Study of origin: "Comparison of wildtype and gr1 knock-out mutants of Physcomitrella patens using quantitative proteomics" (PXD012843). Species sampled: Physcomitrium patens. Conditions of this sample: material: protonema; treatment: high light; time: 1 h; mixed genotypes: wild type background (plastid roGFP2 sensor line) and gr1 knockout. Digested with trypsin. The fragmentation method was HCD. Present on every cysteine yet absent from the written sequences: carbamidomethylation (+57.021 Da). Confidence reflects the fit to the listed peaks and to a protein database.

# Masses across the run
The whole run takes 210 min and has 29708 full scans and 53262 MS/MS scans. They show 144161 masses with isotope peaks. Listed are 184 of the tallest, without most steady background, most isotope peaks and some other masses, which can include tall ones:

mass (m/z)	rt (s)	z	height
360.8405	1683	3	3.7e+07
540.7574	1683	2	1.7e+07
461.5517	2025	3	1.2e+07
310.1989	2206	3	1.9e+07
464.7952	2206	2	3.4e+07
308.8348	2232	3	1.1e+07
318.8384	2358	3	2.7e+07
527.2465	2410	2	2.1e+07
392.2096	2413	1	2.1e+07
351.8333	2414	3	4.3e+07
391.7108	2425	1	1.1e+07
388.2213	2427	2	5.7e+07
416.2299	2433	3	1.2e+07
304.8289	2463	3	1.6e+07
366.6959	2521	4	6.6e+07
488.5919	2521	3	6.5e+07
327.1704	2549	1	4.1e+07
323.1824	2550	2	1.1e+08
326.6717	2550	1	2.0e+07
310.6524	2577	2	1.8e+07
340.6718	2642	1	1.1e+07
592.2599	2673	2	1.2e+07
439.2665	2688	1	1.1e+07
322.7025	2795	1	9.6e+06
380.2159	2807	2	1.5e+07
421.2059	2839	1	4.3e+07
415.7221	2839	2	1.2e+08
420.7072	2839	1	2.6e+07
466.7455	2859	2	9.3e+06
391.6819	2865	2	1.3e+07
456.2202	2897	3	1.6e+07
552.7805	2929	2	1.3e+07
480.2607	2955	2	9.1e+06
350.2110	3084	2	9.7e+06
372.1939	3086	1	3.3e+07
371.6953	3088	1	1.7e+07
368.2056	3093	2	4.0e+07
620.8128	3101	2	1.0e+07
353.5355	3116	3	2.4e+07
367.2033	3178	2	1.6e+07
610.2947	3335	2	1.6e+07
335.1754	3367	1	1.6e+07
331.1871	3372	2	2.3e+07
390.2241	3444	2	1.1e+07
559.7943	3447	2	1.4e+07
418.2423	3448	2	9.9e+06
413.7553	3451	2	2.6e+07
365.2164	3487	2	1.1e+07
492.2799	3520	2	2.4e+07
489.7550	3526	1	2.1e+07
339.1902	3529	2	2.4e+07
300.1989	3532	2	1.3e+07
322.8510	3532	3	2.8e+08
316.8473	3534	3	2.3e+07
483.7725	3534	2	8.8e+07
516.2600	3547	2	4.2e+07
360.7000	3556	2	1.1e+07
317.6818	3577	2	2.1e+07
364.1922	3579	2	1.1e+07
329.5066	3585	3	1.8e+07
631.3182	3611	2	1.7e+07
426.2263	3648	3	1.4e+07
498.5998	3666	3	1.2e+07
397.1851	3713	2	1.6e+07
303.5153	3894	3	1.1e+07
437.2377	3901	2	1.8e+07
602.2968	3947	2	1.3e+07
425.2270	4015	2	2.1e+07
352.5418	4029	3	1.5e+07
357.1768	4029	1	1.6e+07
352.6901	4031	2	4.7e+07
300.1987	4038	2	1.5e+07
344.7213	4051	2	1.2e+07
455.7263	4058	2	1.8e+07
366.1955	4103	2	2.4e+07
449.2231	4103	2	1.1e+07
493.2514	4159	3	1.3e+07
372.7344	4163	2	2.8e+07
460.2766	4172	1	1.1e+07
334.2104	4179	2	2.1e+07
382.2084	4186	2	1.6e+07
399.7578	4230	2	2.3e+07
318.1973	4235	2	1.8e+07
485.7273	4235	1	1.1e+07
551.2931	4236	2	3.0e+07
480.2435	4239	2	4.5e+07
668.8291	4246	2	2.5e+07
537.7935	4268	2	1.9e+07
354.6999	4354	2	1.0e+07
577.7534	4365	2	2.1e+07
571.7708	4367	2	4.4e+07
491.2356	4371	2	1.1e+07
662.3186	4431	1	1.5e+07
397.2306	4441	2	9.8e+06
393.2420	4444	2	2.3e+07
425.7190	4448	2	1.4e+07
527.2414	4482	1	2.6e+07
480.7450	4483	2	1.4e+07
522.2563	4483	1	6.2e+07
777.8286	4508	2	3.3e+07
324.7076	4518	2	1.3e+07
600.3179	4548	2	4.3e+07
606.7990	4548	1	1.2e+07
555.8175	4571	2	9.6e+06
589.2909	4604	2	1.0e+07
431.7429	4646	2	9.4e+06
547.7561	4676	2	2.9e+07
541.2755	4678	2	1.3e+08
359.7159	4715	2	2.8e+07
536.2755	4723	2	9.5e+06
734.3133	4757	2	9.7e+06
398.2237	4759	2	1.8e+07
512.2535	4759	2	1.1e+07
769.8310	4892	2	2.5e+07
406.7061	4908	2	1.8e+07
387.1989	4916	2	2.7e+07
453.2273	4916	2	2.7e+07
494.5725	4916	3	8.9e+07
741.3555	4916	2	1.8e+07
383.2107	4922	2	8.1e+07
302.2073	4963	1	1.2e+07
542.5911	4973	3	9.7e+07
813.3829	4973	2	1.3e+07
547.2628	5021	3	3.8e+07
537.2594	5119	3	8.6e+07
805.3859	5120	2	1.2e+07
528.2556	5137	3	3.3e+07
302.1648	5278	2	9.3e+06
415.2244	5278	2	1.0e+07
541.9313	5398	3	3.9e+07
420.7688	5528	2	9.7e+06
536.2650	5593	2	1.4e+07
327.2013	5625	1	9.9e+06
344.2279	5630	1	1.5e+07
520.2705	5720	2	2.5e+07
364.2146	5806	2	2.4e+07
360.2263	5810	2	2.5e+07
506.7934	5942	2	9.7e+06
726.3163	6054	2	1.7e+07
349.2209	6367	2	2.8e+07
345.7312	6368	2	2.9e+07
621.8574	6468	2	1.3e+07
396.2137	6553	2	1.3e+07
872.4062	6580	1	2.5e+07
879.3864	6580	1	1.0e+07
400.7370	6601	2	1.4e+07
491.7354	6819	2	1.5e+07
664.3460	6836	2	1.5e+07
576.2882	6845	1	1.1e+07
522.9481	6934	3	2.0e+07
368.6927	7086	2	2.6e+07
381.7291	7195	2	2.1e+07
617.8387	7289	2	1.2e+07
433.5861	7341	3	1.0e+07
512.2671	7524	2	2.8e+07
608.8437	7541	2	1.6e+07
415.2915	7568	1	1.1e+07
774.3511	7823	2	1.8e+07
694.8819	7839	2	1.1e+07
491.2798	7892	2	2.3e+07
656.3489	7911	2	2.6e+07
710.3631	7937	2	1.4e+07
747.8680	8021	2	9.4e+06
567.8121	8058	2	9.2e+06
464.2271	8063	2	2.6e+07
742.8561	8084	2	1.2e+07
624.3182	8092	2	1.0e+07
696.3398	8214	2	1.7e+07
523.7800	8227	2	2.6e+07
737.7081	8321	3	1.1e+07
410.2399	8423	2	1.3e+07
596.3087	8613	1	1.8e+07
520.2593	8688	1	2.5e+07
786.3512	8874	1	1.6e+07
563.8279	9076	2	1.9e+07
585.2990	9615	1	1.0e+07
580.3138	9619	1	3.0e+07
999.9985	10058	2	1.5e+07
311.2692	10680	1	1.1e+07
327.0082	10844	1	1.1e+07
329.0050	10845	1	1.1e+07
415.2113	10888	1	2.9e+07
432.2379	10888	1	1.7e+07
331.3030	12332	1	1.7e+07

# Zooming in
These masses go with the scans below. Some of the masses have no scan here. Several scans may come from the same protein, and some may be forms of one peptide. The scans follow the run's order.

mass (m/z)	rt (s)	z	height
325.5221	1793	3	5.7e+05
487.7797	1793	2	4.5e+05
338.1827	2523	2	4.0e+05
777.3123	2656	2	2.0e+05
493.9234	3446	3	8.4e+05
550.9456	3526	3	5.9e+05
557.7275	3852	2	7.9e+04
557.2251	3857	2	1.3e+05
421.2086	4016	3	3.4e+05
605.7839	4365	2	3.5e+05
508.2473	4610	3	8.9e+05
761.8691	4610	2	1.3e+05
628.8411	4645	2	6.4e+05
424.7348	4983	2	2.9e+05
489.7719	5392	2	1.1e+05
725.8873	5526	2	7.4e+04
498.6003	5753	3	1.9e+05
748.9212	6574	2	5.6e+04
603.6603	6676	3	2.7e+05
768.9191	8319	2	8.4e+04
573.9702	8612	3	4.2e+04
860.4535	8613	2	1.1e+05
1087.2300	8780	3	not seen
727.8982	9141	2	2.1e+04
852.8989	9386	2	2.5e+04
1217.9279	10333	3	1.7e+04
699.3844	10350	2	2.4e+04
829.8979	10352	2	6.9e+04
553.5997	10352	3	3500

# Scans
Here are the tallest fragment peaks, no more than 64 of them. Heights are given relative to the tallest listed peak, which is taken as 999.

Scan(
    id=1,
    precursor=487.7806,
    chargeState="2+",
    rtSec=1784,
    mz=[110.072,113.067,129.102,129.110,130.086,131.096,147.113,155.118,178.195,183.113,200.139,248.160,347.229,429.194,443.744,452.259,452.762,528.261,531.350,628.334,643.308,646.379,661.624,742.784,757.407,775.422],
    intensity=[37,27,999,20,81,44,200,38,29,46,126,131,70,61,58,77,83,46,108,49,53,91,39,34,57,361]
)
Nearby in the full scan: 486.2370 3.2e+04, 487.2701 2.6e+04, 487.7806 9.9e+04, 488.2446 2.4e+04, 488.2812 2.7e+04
Hits:
  AKEDALVTK (99%)
Source protein: rRNA 2'-O-methyltransferase fibrillarin (LOC112282975, A9TM73)
Ions assigned: {"129.102": "y1-H2O", "775.422": "y7", "147.113": "y1", "248.160": "y2", "200.139": "b2", "531.350": "y5", "646.379": "y6", "452.762": "y8++ 13C", "130.086": "y1-NH3", "452.259": "y8++", "347.229": "y3", "443.744": "y8-NH3++", "757.407": "y7-H2O", "628.334": "b6", "183.113": "b2-NH3"}

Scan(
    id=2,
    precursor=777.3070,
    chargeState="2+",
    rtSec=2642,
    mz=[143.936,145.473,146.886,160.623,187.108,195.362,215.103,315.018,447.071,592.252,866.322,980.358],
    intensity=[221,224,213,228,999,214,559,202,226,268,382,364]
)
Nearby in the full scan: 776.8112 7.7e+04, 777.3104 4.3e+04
Hits:
  DVGSDVNNCGGCGNK as its M+1 isotope (80%)
  DVGSDVN[Deamidated]NCGGCGNK (5%)
Deamidation and a 13C precursor both add about 1 Da.
Source protein: Uncharacterized protein (LOC112293824, A0A2K1J8M8)
Ions assigned for the first candidate: {"187.108": "a2", "215.103": "b2", "866.322": "y8", "980.358": "y9", "592.252": "y6"}

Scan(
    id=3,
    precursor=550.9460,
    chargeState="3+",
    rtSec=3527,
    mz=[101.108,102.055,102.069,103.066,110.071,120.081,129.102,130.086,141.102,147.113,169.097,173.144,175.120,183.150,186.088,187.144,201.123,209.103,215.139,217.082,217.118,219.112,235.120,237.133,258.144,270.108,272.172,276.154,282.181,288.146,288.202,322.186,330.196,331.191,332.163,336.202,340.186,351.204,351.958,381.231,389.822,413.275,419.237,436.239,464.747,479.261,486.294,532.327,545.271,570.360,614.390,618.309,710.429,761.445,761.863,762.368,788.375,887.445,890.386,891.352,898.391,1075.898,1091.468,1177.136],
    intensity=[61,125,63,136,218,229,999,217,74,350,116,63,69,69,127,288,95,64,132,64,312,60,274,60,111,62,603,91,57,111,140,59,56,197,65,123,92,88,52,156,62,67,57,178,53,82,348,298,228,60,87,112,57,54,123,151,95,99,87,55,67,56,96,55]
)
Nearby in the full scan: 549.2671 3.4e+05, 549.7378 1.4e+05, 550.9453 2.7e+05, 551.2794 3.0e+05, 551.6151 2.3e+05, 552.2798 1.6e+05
Hits:
  KTDATEEDFKPIEK (99%)
Source protein: 30S ribosomal protein S20, chloroplastic (LOC112276867, A0A2K1IH53)
Ions assigned: {"129.102": "y1-H2O", "147.113": "y1", "486.294": "y4", "120.081": "imm(F)", "545.271": "parent-NH3+++", "130.086": "y1-NH3", "381.231": "y6++", "762.368": "y13++ 13C", "102.055": "imm(E)", "761.863": "y13++", "618.309": "y10++", "258.144": "y2-H2O", "340.186": "internal PIE", "276.154": "y2", "614.390": "y5", "890.386": "b8", "101.108": "a1", "761.445": "y6"}

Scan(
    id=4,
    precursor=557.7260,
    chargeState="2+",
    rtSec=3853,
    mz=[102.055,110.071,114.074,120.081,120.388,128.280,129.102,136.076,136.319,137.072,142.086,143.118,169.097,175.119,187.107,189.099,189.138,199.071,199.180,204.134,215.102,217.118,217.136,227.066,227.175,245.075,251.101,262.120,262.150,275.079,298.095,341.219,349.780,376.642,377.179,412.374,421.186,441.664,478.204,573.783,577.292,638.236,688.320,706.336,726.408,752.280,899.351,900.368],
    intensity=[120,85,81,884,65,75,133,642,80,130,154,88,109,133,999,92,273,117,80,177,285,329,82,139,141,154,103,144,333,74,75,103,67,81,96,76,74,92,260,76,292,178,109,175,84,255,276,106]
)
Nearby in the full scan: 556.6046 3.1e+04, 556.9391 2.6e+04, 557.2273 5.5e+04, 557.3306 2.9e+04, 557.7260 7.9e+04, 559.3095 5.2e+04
Hits:
  DVFNCGGCGK as its M+1 isotope (99%)
Source protein: Uncharacterized protein (LOC112293824, A0A2K1J8M8)
Ions assigned: {"187.107": "a2", "120.081": "imm(F)", "215.102": "b2", "899.351": "y8", "478.204": "y5", "752.280": "y7", "638.236": "y6", "204.134": "y2", "262.120": "internal FN", "129.102": "y1-H2O", "441.664": "y8-NH3++", "376.642": "y7++", "275.079": "internal NC", "421.186": "y4"}

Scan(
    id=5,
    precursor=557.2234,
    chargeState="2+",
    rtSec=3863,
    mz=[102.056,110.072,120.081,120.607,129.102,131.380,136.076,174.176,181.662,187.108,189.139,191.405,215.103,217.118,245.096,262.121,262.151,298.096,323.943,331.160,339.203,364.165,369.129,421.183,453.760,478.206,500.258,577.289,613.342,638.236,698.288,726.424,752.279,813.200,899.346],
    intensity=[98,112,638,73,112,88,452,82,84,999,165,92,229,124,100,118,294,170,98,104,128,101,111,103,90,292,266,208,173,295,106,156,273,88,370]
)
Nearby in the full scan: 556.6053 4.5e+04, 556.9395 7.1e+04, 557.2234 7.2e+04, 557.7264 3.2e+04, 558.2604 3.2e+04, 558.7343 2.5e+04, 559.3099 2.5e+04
Hits:
  DVFNCGGCGK (90%)
Source protein: Uncharacterized protein (LOC112293824, A0A2K1J8M8)
Ions assigned: {"187.108": "a2", "120.081": "imm(F)", "899.346": "y8", "638.236": "y6", "478.206": "y5", "752.279": "y7", "215.103": "b2", "129.102": "y1-H2O", "421.183": "y4", "364.165": "y3"}

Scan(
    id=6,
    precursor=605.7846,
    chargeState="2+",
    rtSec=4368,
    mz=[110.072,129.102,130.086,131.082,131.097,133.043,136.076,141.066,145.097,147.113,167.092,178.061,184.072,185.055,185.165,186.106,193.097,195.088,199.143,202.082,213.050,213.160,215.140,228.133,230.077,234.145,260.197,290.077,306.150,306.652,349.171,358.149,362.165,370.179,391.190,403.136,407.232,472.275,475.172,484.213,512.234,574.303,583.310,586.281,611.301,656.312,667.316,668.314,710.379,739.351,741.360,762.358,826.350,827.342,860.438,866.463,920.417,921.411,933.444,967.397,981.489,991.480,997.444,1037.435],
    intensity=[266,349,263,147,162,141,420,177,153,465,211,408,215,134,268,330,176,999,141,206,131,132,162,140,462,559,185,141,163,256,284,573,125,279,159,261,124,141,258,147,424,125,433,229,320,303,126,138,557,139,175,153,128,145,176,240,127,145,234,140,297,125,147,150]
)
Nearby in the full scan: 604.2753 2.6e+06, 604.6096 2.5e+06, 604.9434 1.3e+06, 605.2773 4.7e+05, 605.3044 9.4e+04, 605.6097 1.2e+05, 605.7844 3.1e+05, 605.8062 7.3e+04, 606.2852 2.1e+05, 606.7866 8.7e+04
Hits:
  NDDGVVVYDSK (99%)
Source protein: Sulfurtransferase (LOC112286790, A9SGZ1)
Ions assigned: {"234.145": "y2", "147.113": "y1", "230.077": "b2", "512.234": "y4", "136.076": "imm(Y)", "129.102": "y1-H2O", "611.301": "y5", "981.489": "y9", "349.171": "y3", "130.086": "y1-NH3", "866.463": "y8", "202.082": "a2", "213.050": "b2-NH3"}

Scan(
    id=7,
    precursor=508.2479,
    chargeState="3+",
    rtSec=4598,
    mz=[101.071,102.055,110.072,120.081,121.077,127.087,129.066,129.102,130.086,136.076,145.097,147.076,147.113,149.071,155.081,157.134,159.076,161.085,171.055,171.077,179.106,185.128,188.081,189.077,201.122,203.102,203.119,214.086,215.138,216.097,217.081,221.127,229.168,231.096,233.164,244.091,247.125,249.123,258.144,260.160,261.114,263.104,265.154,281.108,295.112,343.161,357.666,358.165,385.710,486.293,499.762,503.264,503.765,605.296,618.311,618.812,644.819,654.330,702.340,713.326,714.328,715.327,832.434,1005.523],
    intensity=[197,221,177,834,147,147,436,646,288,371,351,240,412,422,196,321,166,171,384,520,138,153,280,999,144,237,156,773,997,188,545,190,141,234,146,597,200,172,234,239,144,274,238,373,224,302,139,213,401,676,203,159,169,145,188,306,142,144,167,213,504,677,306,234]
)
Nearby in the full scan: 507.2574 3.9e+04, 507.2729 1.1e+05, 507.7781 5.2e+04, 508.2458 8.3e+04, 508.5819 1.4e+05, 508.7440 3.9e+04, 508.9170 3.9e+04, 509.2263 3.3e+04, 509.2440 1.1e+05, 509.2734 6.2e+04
Against scan 3, the neutral mass is about 128.09 Da lighter. Recurring here: scan 3's y1, y4 and y10++.
Hits:
  TDATEEDFKPIEK (90%)
Source protein: 30S ribosomal protein S20, chloroplastic (LOC112276867, A0A2K1IH53)
Ions assigned: {"120.081": "imm(F)", "486.293": "y4", "129.102": "y1-H2O", "217.081": "b2", "147.113": "y1", "130.086": "y1-NH3", "1005.523": "y8", "258.144": "y2-H2O", "102.055": "imm(E)", "618.311": "y10++", "503.765": "y8++ 13C", "702.340": "y12-H2O++", "503.264": "y8++", "644.819": "y11-H2O++"}

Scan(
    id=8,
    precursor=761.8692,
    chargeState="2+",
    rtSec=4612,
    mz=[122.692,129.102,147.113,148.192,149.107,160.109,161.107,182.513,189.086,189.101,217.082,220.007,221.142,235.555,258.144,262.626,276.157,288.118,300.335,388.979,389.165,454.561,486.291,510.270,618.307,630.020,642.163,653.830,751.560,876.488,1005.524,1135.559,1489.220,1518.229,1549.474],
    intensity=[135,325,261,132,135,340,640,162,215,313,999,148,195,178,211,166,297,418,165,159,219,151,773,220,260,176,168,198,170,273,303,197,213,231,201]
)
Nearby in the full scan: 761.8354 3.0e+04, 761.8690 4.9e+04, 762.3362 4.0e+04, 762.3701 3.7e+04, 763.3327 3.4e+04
The same neutral mass as scan 7, in a different charge state and at about the same time. The peaks in common include scan 7's b2, y1, y4, y8 and y10++.
Hits:
  TDATEEDFKPIEK (99%)
Source protein: 30S ribosomal protein S20, chloroplastic (LOC112276867, A0A2K1IH53)
Ions assigned: {"217.082": "b2", "486.291": "y4", "288.118": "b3", "129.102": "y1-H2O", "1005.524": "y8", "276.157": "y2", "876.488": "y7", "147.113": "y1", "618.307": "y10++", "389.165": "b4", "189.086": "a2", "258.144": "y2-H2O", "653.830": "y11++"}

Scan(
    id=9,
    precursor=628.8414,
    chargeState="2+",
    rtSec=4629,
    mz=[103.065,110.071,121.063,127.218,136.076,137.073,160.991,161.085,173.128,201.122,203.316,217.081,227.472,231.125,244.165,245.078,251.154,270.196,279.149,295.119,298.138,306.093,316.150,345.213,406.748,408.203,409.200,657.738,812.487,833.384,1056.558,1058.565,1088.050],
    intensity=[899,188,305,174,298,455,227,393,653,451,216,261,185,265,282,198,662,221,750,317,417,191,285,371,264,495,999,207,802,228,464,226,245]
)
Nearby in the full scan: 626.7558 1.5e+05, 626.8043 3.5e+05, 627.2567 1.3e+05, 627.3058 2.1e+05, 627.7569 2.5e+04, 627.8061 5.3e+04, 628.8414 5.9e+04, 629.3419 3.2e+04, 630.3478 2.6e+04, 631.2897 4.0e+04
Hits:
  VTDEPATVVTPK (90%)
Source protein: Sulfurtransferase (LOC112286790, A9SGZ1)
Ions assigned: {"812.487": "y8", "173.128": "a2", "1056.558": "y10", "201.122": "b2", "298.138": "b3-H2O", "345.213": "y3", "316.150": "b3", "244.165": "y2", "406.748": "y8++"}

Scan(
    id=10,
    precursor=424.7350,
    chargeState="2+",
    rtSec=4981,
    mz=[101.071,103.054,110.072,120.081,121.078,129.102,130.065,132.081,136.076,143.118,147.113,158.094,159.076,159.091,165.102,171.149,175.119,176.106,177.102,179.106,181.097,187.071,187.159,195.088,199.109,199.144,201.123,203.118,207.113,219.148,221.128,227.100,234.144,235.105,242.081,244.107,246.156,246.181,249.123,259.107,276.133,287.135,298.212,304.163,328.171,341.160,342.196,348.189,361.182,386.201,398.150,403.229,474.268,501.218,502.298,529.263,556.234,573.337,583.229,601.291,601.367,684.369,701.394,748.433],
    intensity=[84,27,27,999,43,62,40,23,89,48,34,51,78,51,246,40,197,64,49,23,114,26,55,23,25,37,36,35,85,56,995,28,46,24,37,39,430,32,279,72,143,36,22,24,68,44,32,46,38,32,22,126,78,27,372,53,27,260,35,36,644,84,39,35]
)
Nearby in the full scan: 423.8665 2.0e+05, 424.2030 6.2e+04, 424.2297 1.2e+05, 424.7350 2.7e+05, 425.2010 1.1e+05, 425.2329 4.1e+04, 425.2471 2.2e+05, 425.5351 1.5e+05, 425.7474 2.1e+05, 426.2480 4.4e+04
Hits:
  FQVIDAR (99%)
Source protein: Sulfurtransferase (LOC112286790, A9SGZ1)
Ions assigned: {"120.081": "imm(F)", "246.156": "y2", "573.337": "y5", "175.119": "y1", "276.133": "b2", "684.369": "y6-NH3", "101.071": "imm(Q)", "474.268": "y4", "259.107": "b2-NH3", "158.094": "y1-NH3", "701.394": "y6", "361.182": "y3", "342.196": "y6-H2O++"}
Probably co-isolated: TFVVVER [z=2] - b2 249.123, y2 304.163, b3 348.189, y3 403.229, y4 502.298, y5 601.367, y6 748.433

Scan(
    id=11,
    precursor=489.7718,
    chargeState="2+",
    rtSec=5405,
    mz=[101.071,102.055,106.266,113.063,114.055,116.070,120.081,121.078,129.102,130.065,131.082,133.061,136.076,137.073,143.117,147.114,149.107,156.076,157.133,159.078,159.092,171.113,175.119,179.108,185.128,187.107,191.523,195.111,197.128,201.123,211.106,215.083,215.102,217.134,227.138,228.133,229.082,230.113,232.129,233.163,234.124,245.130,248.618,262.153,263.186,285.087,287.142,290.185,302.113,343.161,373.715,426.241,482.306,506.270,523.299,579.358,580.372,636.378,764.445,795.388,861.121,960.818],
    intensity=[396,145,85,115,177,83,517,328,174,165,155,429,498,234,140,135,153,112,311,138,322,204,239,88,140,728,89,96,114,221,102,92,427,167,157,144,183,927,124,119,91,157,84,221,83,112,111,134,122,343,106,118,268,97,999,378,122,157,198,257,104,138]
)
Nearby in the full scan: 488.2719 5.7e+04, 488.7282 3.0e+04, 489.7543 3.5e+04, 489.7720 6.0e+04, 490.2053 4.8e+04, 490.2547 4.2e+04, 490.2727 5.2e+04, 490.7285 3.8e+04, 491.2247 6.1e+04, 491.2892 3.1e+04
Hits:
  DVQIPPGPR (99%)
Source protein: SAM domain-containing protein (PHYPA_021174, A0A2K1J962)
Ions assigned: {"523.299": "y5", "187.107": "a2", "215.102": "b2", "101.071": "imm(Q)", "343.161": "b3", "175.119": "y1", "262.153": "y5++", "764.445": "y7", "636.378": "y6", "426.241": "y4", "506.270": "y5-NH3"}

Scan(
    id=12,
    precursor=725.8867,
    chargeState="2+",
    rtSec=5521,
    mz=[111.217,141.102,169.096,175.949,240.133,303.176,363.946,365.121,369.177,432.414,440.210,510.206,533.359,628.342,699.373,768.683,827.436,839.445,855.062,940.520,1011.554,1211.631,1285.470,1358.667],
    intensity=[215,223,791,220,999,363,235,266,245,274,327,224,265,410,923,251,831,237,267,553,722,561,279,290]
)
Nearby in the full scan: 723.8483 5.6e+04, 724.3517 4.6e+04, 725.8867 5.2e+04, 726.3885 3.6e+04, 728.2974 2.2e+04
Hits:
  APAAEALQAPVEQR (99%)
Source protein: Uncharacterized protein (LOC112296138, A9SRU7)
Ions assigned: {"240.133": "b3", "699.373": "y6", "827.436": "y7", "169.096": "b2", "1011.554": "y9", "1211.631": "y11", "940.520": "y8", "628.342": "y5", "303.176": "y2", "440.210": "b5", "369.177": "internal PAAE", "141.102": "a2"}

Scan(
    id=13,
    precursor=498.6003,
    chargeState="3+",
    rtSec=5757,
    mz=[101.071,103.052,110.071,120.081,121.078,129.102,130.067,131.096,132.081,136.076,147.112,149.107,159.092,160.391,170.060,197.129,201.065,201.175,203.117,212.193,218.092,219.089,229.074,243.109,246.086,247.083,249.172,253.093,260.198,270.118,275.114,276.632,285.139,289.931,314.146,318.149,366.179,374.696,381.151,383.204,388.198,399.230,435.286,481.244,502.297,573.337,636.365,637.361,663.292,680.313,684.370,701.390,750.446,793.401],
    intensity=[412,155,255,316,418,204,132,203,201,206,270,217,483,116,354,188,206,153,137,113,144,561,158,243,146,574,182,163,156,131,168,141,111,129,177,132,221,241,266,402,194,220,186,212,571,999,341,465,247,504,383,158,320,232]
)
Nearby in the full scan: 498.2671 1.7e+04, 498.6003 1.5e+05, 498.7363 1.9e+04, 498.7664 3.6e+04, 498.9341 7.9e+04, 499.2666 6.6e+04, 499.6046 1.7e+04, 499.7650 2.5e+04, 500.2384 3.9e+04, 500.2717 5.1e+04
Hits:
  WLHDQLQAGANIK (99%)
Source protein: Sulfurtransferase (LOC112286790, A9SGZ1)
Ions assigned: {"573.337": "y6", "502.297": "y5", "680.313": "b5", "159.092": "imm(W)", "101.071": "imm(Q)", "684.370": "y7-NH3", "147.112": "y1", "381.151": "internal HDQ", "110.071": "imm(H)", "663.292": "b5-NH3", "243.109": "internal GAN", "793.401": "b6", "366.179": "internal LHD", "399.230": "y8-NH3++", "129.102": "y1-H2O", "388.198": "b6-H2O++", "314.146": "internal AGAN", "701.390": "y7", "260.198": "y2", "276.632": "b4++"}

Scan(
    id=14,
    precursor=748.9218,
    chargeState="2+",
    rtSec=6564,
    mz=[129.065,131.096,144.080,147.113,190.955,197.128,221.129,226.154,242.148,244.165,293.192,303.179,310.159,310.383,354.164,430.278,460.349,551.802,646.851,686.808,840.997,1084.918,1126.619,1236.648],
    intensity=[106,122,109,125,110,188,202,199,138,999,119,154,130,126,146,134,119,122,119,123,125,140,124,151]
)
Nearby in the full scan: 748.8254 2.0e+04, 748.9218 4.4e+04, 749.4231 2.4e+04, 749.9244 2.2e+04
Hits:
  QLEALNIVEKDPK (90%)
Source protein: 40S ribosomal protein S19 (LOC112294075, A9SNK0)
Ions assigned: {"244.165": "y2", "226.154": "y2-H2O", "1236.648": "b11-NH3", "354.164": "b3-NH3", "242.148": "b2", "147.113": "y1"}

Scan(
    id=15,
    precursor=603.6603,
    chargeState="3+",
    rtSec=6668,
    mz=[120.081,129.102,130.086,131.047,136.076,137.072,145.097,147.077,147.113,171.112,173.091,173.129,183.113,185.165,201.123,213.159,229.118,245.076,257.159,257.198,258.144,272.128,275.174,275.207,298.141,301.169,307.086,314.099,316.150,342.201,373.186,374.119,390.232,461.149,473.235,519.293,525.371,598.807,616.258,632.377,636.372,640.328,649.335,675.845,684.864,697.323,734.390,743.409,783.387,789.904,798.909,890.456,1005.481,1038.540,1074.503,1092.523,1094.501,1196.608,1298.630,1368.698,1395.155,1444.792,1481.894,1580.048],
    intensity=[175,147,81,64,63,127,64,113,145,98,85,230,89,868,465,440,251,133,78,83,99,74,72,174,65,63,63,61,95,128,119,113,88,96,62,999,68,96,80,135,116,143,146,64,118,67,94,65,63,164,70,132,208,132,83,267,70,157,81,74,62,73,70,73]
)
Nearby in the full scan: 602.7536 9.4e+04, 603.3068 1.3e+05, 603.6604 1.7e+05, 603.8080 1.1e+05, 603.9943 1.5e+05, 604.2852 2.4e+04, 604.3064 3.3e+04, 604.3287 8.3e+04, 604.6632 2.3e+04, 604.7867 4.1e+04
Hits:
  IVEVATGTTDSVFVDKK (99%)
Source protein: Translocase of chloroplast (LOC112282996, A9SF57)
Ions assigned: {"185.165": "a2", "213.159": "b2", "120.081": "imm(F)", "275.207": "y2", "789.904": "y15-H2O++", "1196.608": "y11", "129.102": "y1-H2O", "649.335": "y12++", "147.113": "y1", "640.328": "y12-H2O++", "1038.540": "y9", "342.201": "b3", "684.864": "y13++", "636.372": "y5", "598.807": "y11++", "734.390": "y14++", "390.232": "y3", "257.198": "y2-H2O", "130.086": "y1-NH3", "1368.698": "y13", "798.909": "y15++", "675.845": "y13-H2O++"}
Probably co-isolated: LSDEEIPFQK [z=2] - b2 201.123, b3 316.150, y4 519.293, y5 632.377, y7 890.456, y8 1005.481, y9 1092.523

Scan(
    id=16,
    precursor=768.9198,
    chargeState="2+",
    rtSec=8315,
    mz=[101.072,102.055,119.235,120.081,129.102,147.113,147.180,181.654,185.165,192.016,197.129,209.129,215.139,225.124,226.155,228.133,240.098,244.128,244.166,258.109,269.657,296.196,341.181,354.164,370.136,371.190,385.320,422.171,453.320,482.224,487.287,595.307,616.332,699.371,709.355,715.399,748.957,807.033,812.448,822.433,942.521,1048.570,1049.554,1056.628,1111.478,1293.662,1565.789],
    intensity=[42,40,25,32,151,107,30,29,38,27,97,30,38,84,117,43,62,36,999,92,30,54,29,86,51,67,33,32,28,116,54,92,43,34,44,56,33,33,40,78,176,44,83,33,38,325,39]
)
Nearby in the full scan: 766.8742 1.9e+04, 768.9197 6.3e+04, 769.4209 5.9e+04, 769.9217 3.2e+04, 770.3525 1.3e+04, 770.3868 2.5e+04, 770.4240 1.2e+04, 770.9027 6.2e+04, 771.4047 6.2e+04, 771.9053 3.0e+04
Hits:
  [Gln->pyro-Glu]-QLEQLNIVEKDPK (99%)
Source protein: a variant or close relative of 40S ribosomal protein S19 (LOC112294075, A9SNK0)
Ions assigned: {"244.166": "y2", "1293.662": "b11", "942.521": "y8", "129.102": "y1-H2O", "226.155": "y2-H2O", "482.224": "b4", "147.113": "y1", "197.129": "a2", "258.109": "internal EQ", "595.307": "b5", "354.164": "b3", "225.124": "b2", "822.433": "b7", "371.190": "internal LEQ", "240.098": "internal EQ-H2O", "715.399": "y6", "487.287": "y4", "709.355": "b6", "228.133": "internal LN", "616.332": "y5", "101.072": "imm(Q)", "102.055": "imm(E)", "244.128": "internal KD", "341.181": "y3-H2O"}

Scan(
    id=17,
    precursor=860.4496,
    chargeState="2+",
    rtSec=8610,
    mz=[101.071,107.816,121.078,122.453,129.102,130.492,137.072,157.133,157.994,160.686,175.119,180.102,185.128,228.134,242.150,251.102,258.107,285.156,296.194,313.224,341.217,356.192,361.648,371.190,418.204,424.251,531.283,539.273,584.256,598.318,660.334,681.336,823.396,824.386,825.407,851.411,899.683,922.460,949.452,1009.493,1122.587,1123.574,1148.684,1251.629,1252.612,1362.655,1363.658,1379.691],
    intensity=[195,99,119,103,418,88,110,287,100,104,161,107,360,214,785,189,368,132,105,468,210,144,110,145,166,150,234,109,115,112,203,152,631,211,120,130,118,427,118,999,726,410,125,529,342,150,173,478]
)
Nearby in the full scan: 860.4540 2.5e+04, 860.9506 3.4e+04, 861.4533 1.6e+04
Hits:
  LAGVQELSVYEINER (99%)
Source protein: allene-oxide cyclase (LOC112280616, A9RB27)
Ions assigned: {"1009.493": "y8", "242.150": "b3", "1122.587": "y9", "823.396": "y6", "1251.629": "y10", "1379.691": "y11", "313.224": "a4", "922.460": "y7", "258.107": "internal QE", "185.128": "b2", "157.133": "a2", "531.283": "y4", "228.134": "internal VQ", "341.217": "b4", "660.334": "y5", "101.071": "imm(Q)", "1363.658": "y11-NH3 13C", "418.204": "y3", "175.119": "y1", "681.336": "y11-H2O++", "1362.655": "y11-NH3", "371.190": "internal QEL", "356.192": "internal AGVQ", "285.156": "internal GVQ", "598.318": "b6"}

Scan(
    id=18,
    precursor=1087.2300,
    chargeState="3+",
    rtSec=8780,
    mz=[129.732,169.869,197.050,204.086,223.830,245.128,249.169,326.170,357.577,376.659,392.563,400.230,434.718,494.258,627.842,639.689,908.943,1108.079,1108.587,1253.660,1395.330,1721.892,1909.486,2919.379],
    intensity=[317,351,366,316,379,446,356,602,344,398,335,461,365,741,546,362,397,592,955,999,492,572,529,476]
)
Hits:
  AAADSATVVDAAPAPEVPEEIPAEEISVKPQR as its M+2 isotope (60%)
  another sequence or form (40%)
Source protein: H15 domain-containing protein (LOC112274026, A0A2K1IQP4), if the peptide is right
Ions assigned: {"1253.660": "y11", "1108.587": "y20++ 13C", "494.258": "internal PAPEV", "326.170": "internal PEV", "1108.079": "y20++", "1721.892": "y15", "400.230": "y3"}

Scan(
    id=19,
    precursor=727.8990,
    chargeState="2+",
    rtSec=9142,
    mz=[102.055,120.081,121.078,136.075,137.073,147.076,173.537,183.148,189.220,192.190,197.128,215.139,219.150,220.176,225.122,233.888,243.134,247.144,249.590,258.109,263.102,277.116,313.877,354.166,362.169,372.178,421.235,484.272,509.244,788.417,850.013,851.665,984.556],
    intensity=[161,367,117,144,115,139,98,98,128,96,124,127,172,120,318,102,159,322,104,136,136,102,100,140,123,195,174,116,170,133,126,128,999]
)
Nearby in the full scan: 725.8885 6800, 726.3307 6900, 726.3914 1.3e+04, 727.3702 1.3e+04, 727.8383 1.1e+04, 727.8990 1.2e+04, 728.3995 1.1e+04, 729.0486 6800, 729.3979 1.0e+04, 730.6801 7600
Hits:
  ELEVPVIDLQGSR (90%)
Source protein: Fe2OG dioxygenase domain-containing protein (LOC112290870, A9RF38)
Ions assigned: {"984.556": "y9", "225.122": "b2-H2O", "372.178": "b3", "102.055": "a1", "243.134": "b2", "354.166": "b3-H2O", "788.417": "y7", "215.139": "a2", "197.128": "internal VP", "484.272": "y9-NH3++"}

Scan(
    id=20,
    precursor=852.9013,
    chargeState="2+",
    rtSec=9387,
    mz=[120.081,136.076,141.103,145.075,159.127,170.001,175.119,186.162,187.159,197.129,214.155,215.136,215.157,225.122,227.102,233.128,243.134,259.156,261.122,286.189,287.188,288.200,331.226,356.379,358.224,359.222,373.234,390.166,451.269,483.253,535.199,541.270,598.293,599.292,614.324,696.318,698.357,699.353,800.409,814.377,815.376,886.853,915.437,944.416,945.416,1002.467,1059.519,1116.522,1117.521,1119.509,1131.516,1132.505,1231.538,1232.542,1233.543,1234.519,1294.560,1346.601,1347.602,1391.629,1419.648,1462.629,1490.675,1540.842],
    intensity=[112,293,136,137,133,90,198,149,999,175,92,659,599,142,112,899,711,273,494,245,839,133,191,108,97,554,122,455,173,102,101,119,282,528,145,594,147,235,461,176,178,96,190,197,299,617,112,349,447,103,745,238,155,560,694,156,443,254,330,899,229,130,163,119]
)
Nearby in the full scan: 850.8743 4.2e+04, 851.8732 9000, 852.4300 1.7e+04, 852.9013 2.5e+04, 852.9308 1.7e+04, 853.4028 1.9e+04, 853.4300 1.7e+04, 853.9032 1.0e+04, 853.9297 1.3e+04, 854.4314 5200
Hits:
  ELAPYESDWYYIR (99%)
Source protein: a variant or close relative of 40S ribosomal protein S19 (LOC112294075, A9SNK0)
Ions assigned: {"1391.629": "y10", "1131.516": "y8", "243.134": "b2", "1002.467": "y7", "696.318": "y10++", "800.409": "y5", "390.166": "internal PYE", "136.076": "imm(Y)", "175.119": "y1", "915.437": "y6", "451.269": "y3", "614.324": "y4", "225.122": "b2-H2O", "288.200": "y2"}

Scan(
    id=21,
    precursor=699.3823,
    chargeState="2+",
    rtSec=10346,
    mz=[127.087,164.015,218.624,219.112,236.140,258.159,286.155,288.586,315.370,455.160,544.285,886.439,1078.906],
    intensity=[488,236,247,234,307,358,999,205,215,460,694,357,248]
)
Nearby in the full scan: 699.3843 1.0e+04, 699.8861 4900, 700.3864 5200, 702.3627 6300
Hits:
  VWILDGGLPNWK (85%)
  another sequence or form (15%)
Source protein: Sulfurtransferase (LOC112286790, A9SGZ1)
Ions assigned: {"286.155": "b2", "544.285": "y4", "258.159": "a2", "886.439": "y8"}

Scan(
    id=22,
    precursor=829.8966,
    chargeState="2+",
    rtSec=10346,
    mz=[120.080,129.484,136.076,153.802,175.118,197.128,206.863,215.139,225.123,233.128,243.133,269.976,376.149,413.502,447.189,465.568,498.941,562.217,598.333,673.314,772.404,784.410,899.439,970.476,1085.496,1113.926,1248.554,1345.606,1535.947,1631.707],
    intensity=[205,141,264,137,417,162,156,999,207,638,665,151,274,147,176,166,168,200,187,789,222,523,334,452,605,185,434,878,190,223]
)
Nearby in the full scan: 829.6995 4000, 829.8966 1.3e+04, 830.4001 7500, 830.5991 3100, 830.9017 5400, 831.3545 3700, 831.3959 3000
Hits:
  ELAPYDADWFYIR (99%)
Source protein: 40S ribosomal protein S19 (LOC112294075, A9SNK0)
Ions assigned: {"215.139": "a2", "1345.606": "y10", "673.314": "y10++", "243.133": "b2", "1085.496": "y8", "784.410": "y5", "970.476": "y7", "1248.554": "y9", "175.118": "y1", "899.439": "y6", "376.149": "internal PYD", "136.076": "imm(Y)", "225.123": "b2-H2O", "120.080": "imm(F)", "598.333": "y4", "447.189": "internal APYD"}

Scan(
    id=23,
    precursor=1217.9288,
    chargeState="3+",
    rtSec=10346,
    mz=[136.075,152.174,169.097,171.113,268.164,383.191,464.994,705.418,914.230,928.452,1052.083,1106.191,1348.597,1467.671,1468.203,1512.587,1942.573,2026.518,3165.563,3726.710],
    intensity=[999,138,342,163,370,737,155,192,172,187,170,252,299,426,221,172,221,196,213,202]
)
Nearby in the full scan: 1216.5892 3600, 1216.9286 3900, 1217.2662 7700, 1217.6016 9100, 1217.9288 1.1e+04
Hits: unidentified

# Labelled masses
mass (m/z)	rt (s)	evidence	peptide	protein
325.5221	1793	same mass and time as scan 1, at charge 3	AKEDALVTK	rRNA 2'-O-methyltransferase fibrillarin (A9TM73)
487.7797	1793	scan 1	AKEDALVTK	rRNA 2'-O-methyltransferase fibrillarin (A9TM73)
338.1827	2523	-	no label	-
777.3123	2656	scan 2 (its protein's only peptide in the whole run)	DVGSDVNNCGGCGNK as its M+1 isotope (uncertain)	Uncharacterized protein (A0A2K1J8M8) (rests on one peptide)
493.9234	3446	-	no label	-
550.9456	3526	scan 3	KTDATEEDFKPIEK	30S ribosomal protein S20, chloroplastic (A0A2K1IH53)
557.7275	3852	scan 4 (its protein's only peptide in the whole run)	DVFNCGGCGK as its M+1 isotope	Uncharacterized protein (A0A2K1J8M8) (rests on one peptide)
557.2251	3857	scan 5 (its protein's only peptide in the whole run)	DVFNCGGCGK	Uncharacterized protein (A0A2K1J8M8) (rests on one peptide)
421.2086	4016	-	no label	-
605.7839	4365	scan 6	NDDGVVVYDSK	Sulfurtransferase (A9SGZ1)
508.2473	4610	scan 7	TDATEEDFKPIEK	30S ribosomal protein S20, chloroplastic (A0A2K1IH53)
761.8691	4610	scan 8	TDATEEDFKPIEK	30S ribosomal protein S20, chloroplastic (A0A2K1IH53)
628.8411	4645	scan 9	VTDEPATVVTPK	Sulfurtransferase (A9SGZ1)
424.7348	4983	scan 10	FQVIDAR	Sulfurtransferase (A9SGZ1)
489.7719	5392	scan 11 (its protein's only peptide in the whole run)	DVQIPPGPR	SAM domain-containing protein (A0A2K1J962) (rests on one peptide)
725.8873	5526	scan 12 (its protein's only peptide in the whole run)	APAAEALQAPVEQR	Uncharacterized protein (A9SRU7) (rests on one peptide)
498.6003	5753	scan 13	WLHDQLQAGANIK	Sulfurtransferase (A9SGZ1)
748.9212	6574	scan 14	QLEALNIVEKDPK	40S ribosomal protein S19 (A9SNK0)
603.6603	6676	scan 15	IVEVATGTTDSVFVDKK	Translocase of chloroplast (A9SF57)
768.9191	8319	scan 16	[Gln->pyro-Glu]-QLEQLNIVEKDPK	a variant or close relative of 40S ribosomal protein S19 (A9SNK0)
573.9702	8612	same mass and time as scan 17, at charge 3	LAGVQELSVYEINER	allene-oxide cyclase (A9RB27)
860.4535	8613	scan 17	LAGVQELSVYEINER	allene-oxide cyclase (A9RB27)
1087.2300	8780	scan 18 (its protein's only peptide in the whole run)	AAADSATVVDAAPAPEVPEEIPAEEISVKPQR as its M+2 isotope (uncertain)	H15 domain-containing protein (A0A2K1IQP4), if the peptide is right (rests on one peptide)
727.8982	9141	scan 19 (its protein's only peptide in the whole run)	ELEVPVIDLQGSR	Fe2OG dioxygenase domain-containing protein (A9RF38) (rests on one peptide)
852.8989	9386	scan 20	ELAPYESDWYYIR	a variant or close relative of 40S ribosomal protein S19 (A9SNK0)
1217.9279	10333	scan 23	no label	-
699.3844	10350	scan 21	VWILDGGLPNWK	Sulfurtransferase (A9SGZ1)
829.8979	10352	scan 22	ELAPYDADWFYIR	40S ribosomal protein S19 (A9SNK0)
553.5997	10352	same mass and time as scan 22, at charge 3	ELAPYDADWFYIR	40S ribosomal protein S19 (A9SNK0)

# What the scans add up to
- Scans 2, 4 and 5: 2 peptides of Uncharacterized protein (LOC112293824, A0A2K1J8M8). These scans cover residues 104-113 and 204-218 of its 257 residues.
- Scans 3, 7 and 8: 2 peptides of 30S ribosomal protein S20, chloroplastic (LOC112276867, A0A2K1IH53). These scans cover residues 115-128 of its 184 residues.
- Scans 6, 9, 10, 13 and 21: 5 peptides of Sulfurtransferase (LOC112286790, A9SGZ1). These scans cover residues 128-152, 215-225, 245-256 and 317-323 of its 434 residues.
- Scans 14, 16, 20 and 22: 4 peptides of 40S ribosomal protein S19 (LOC112294075, A9SNK0) or of its close relatives.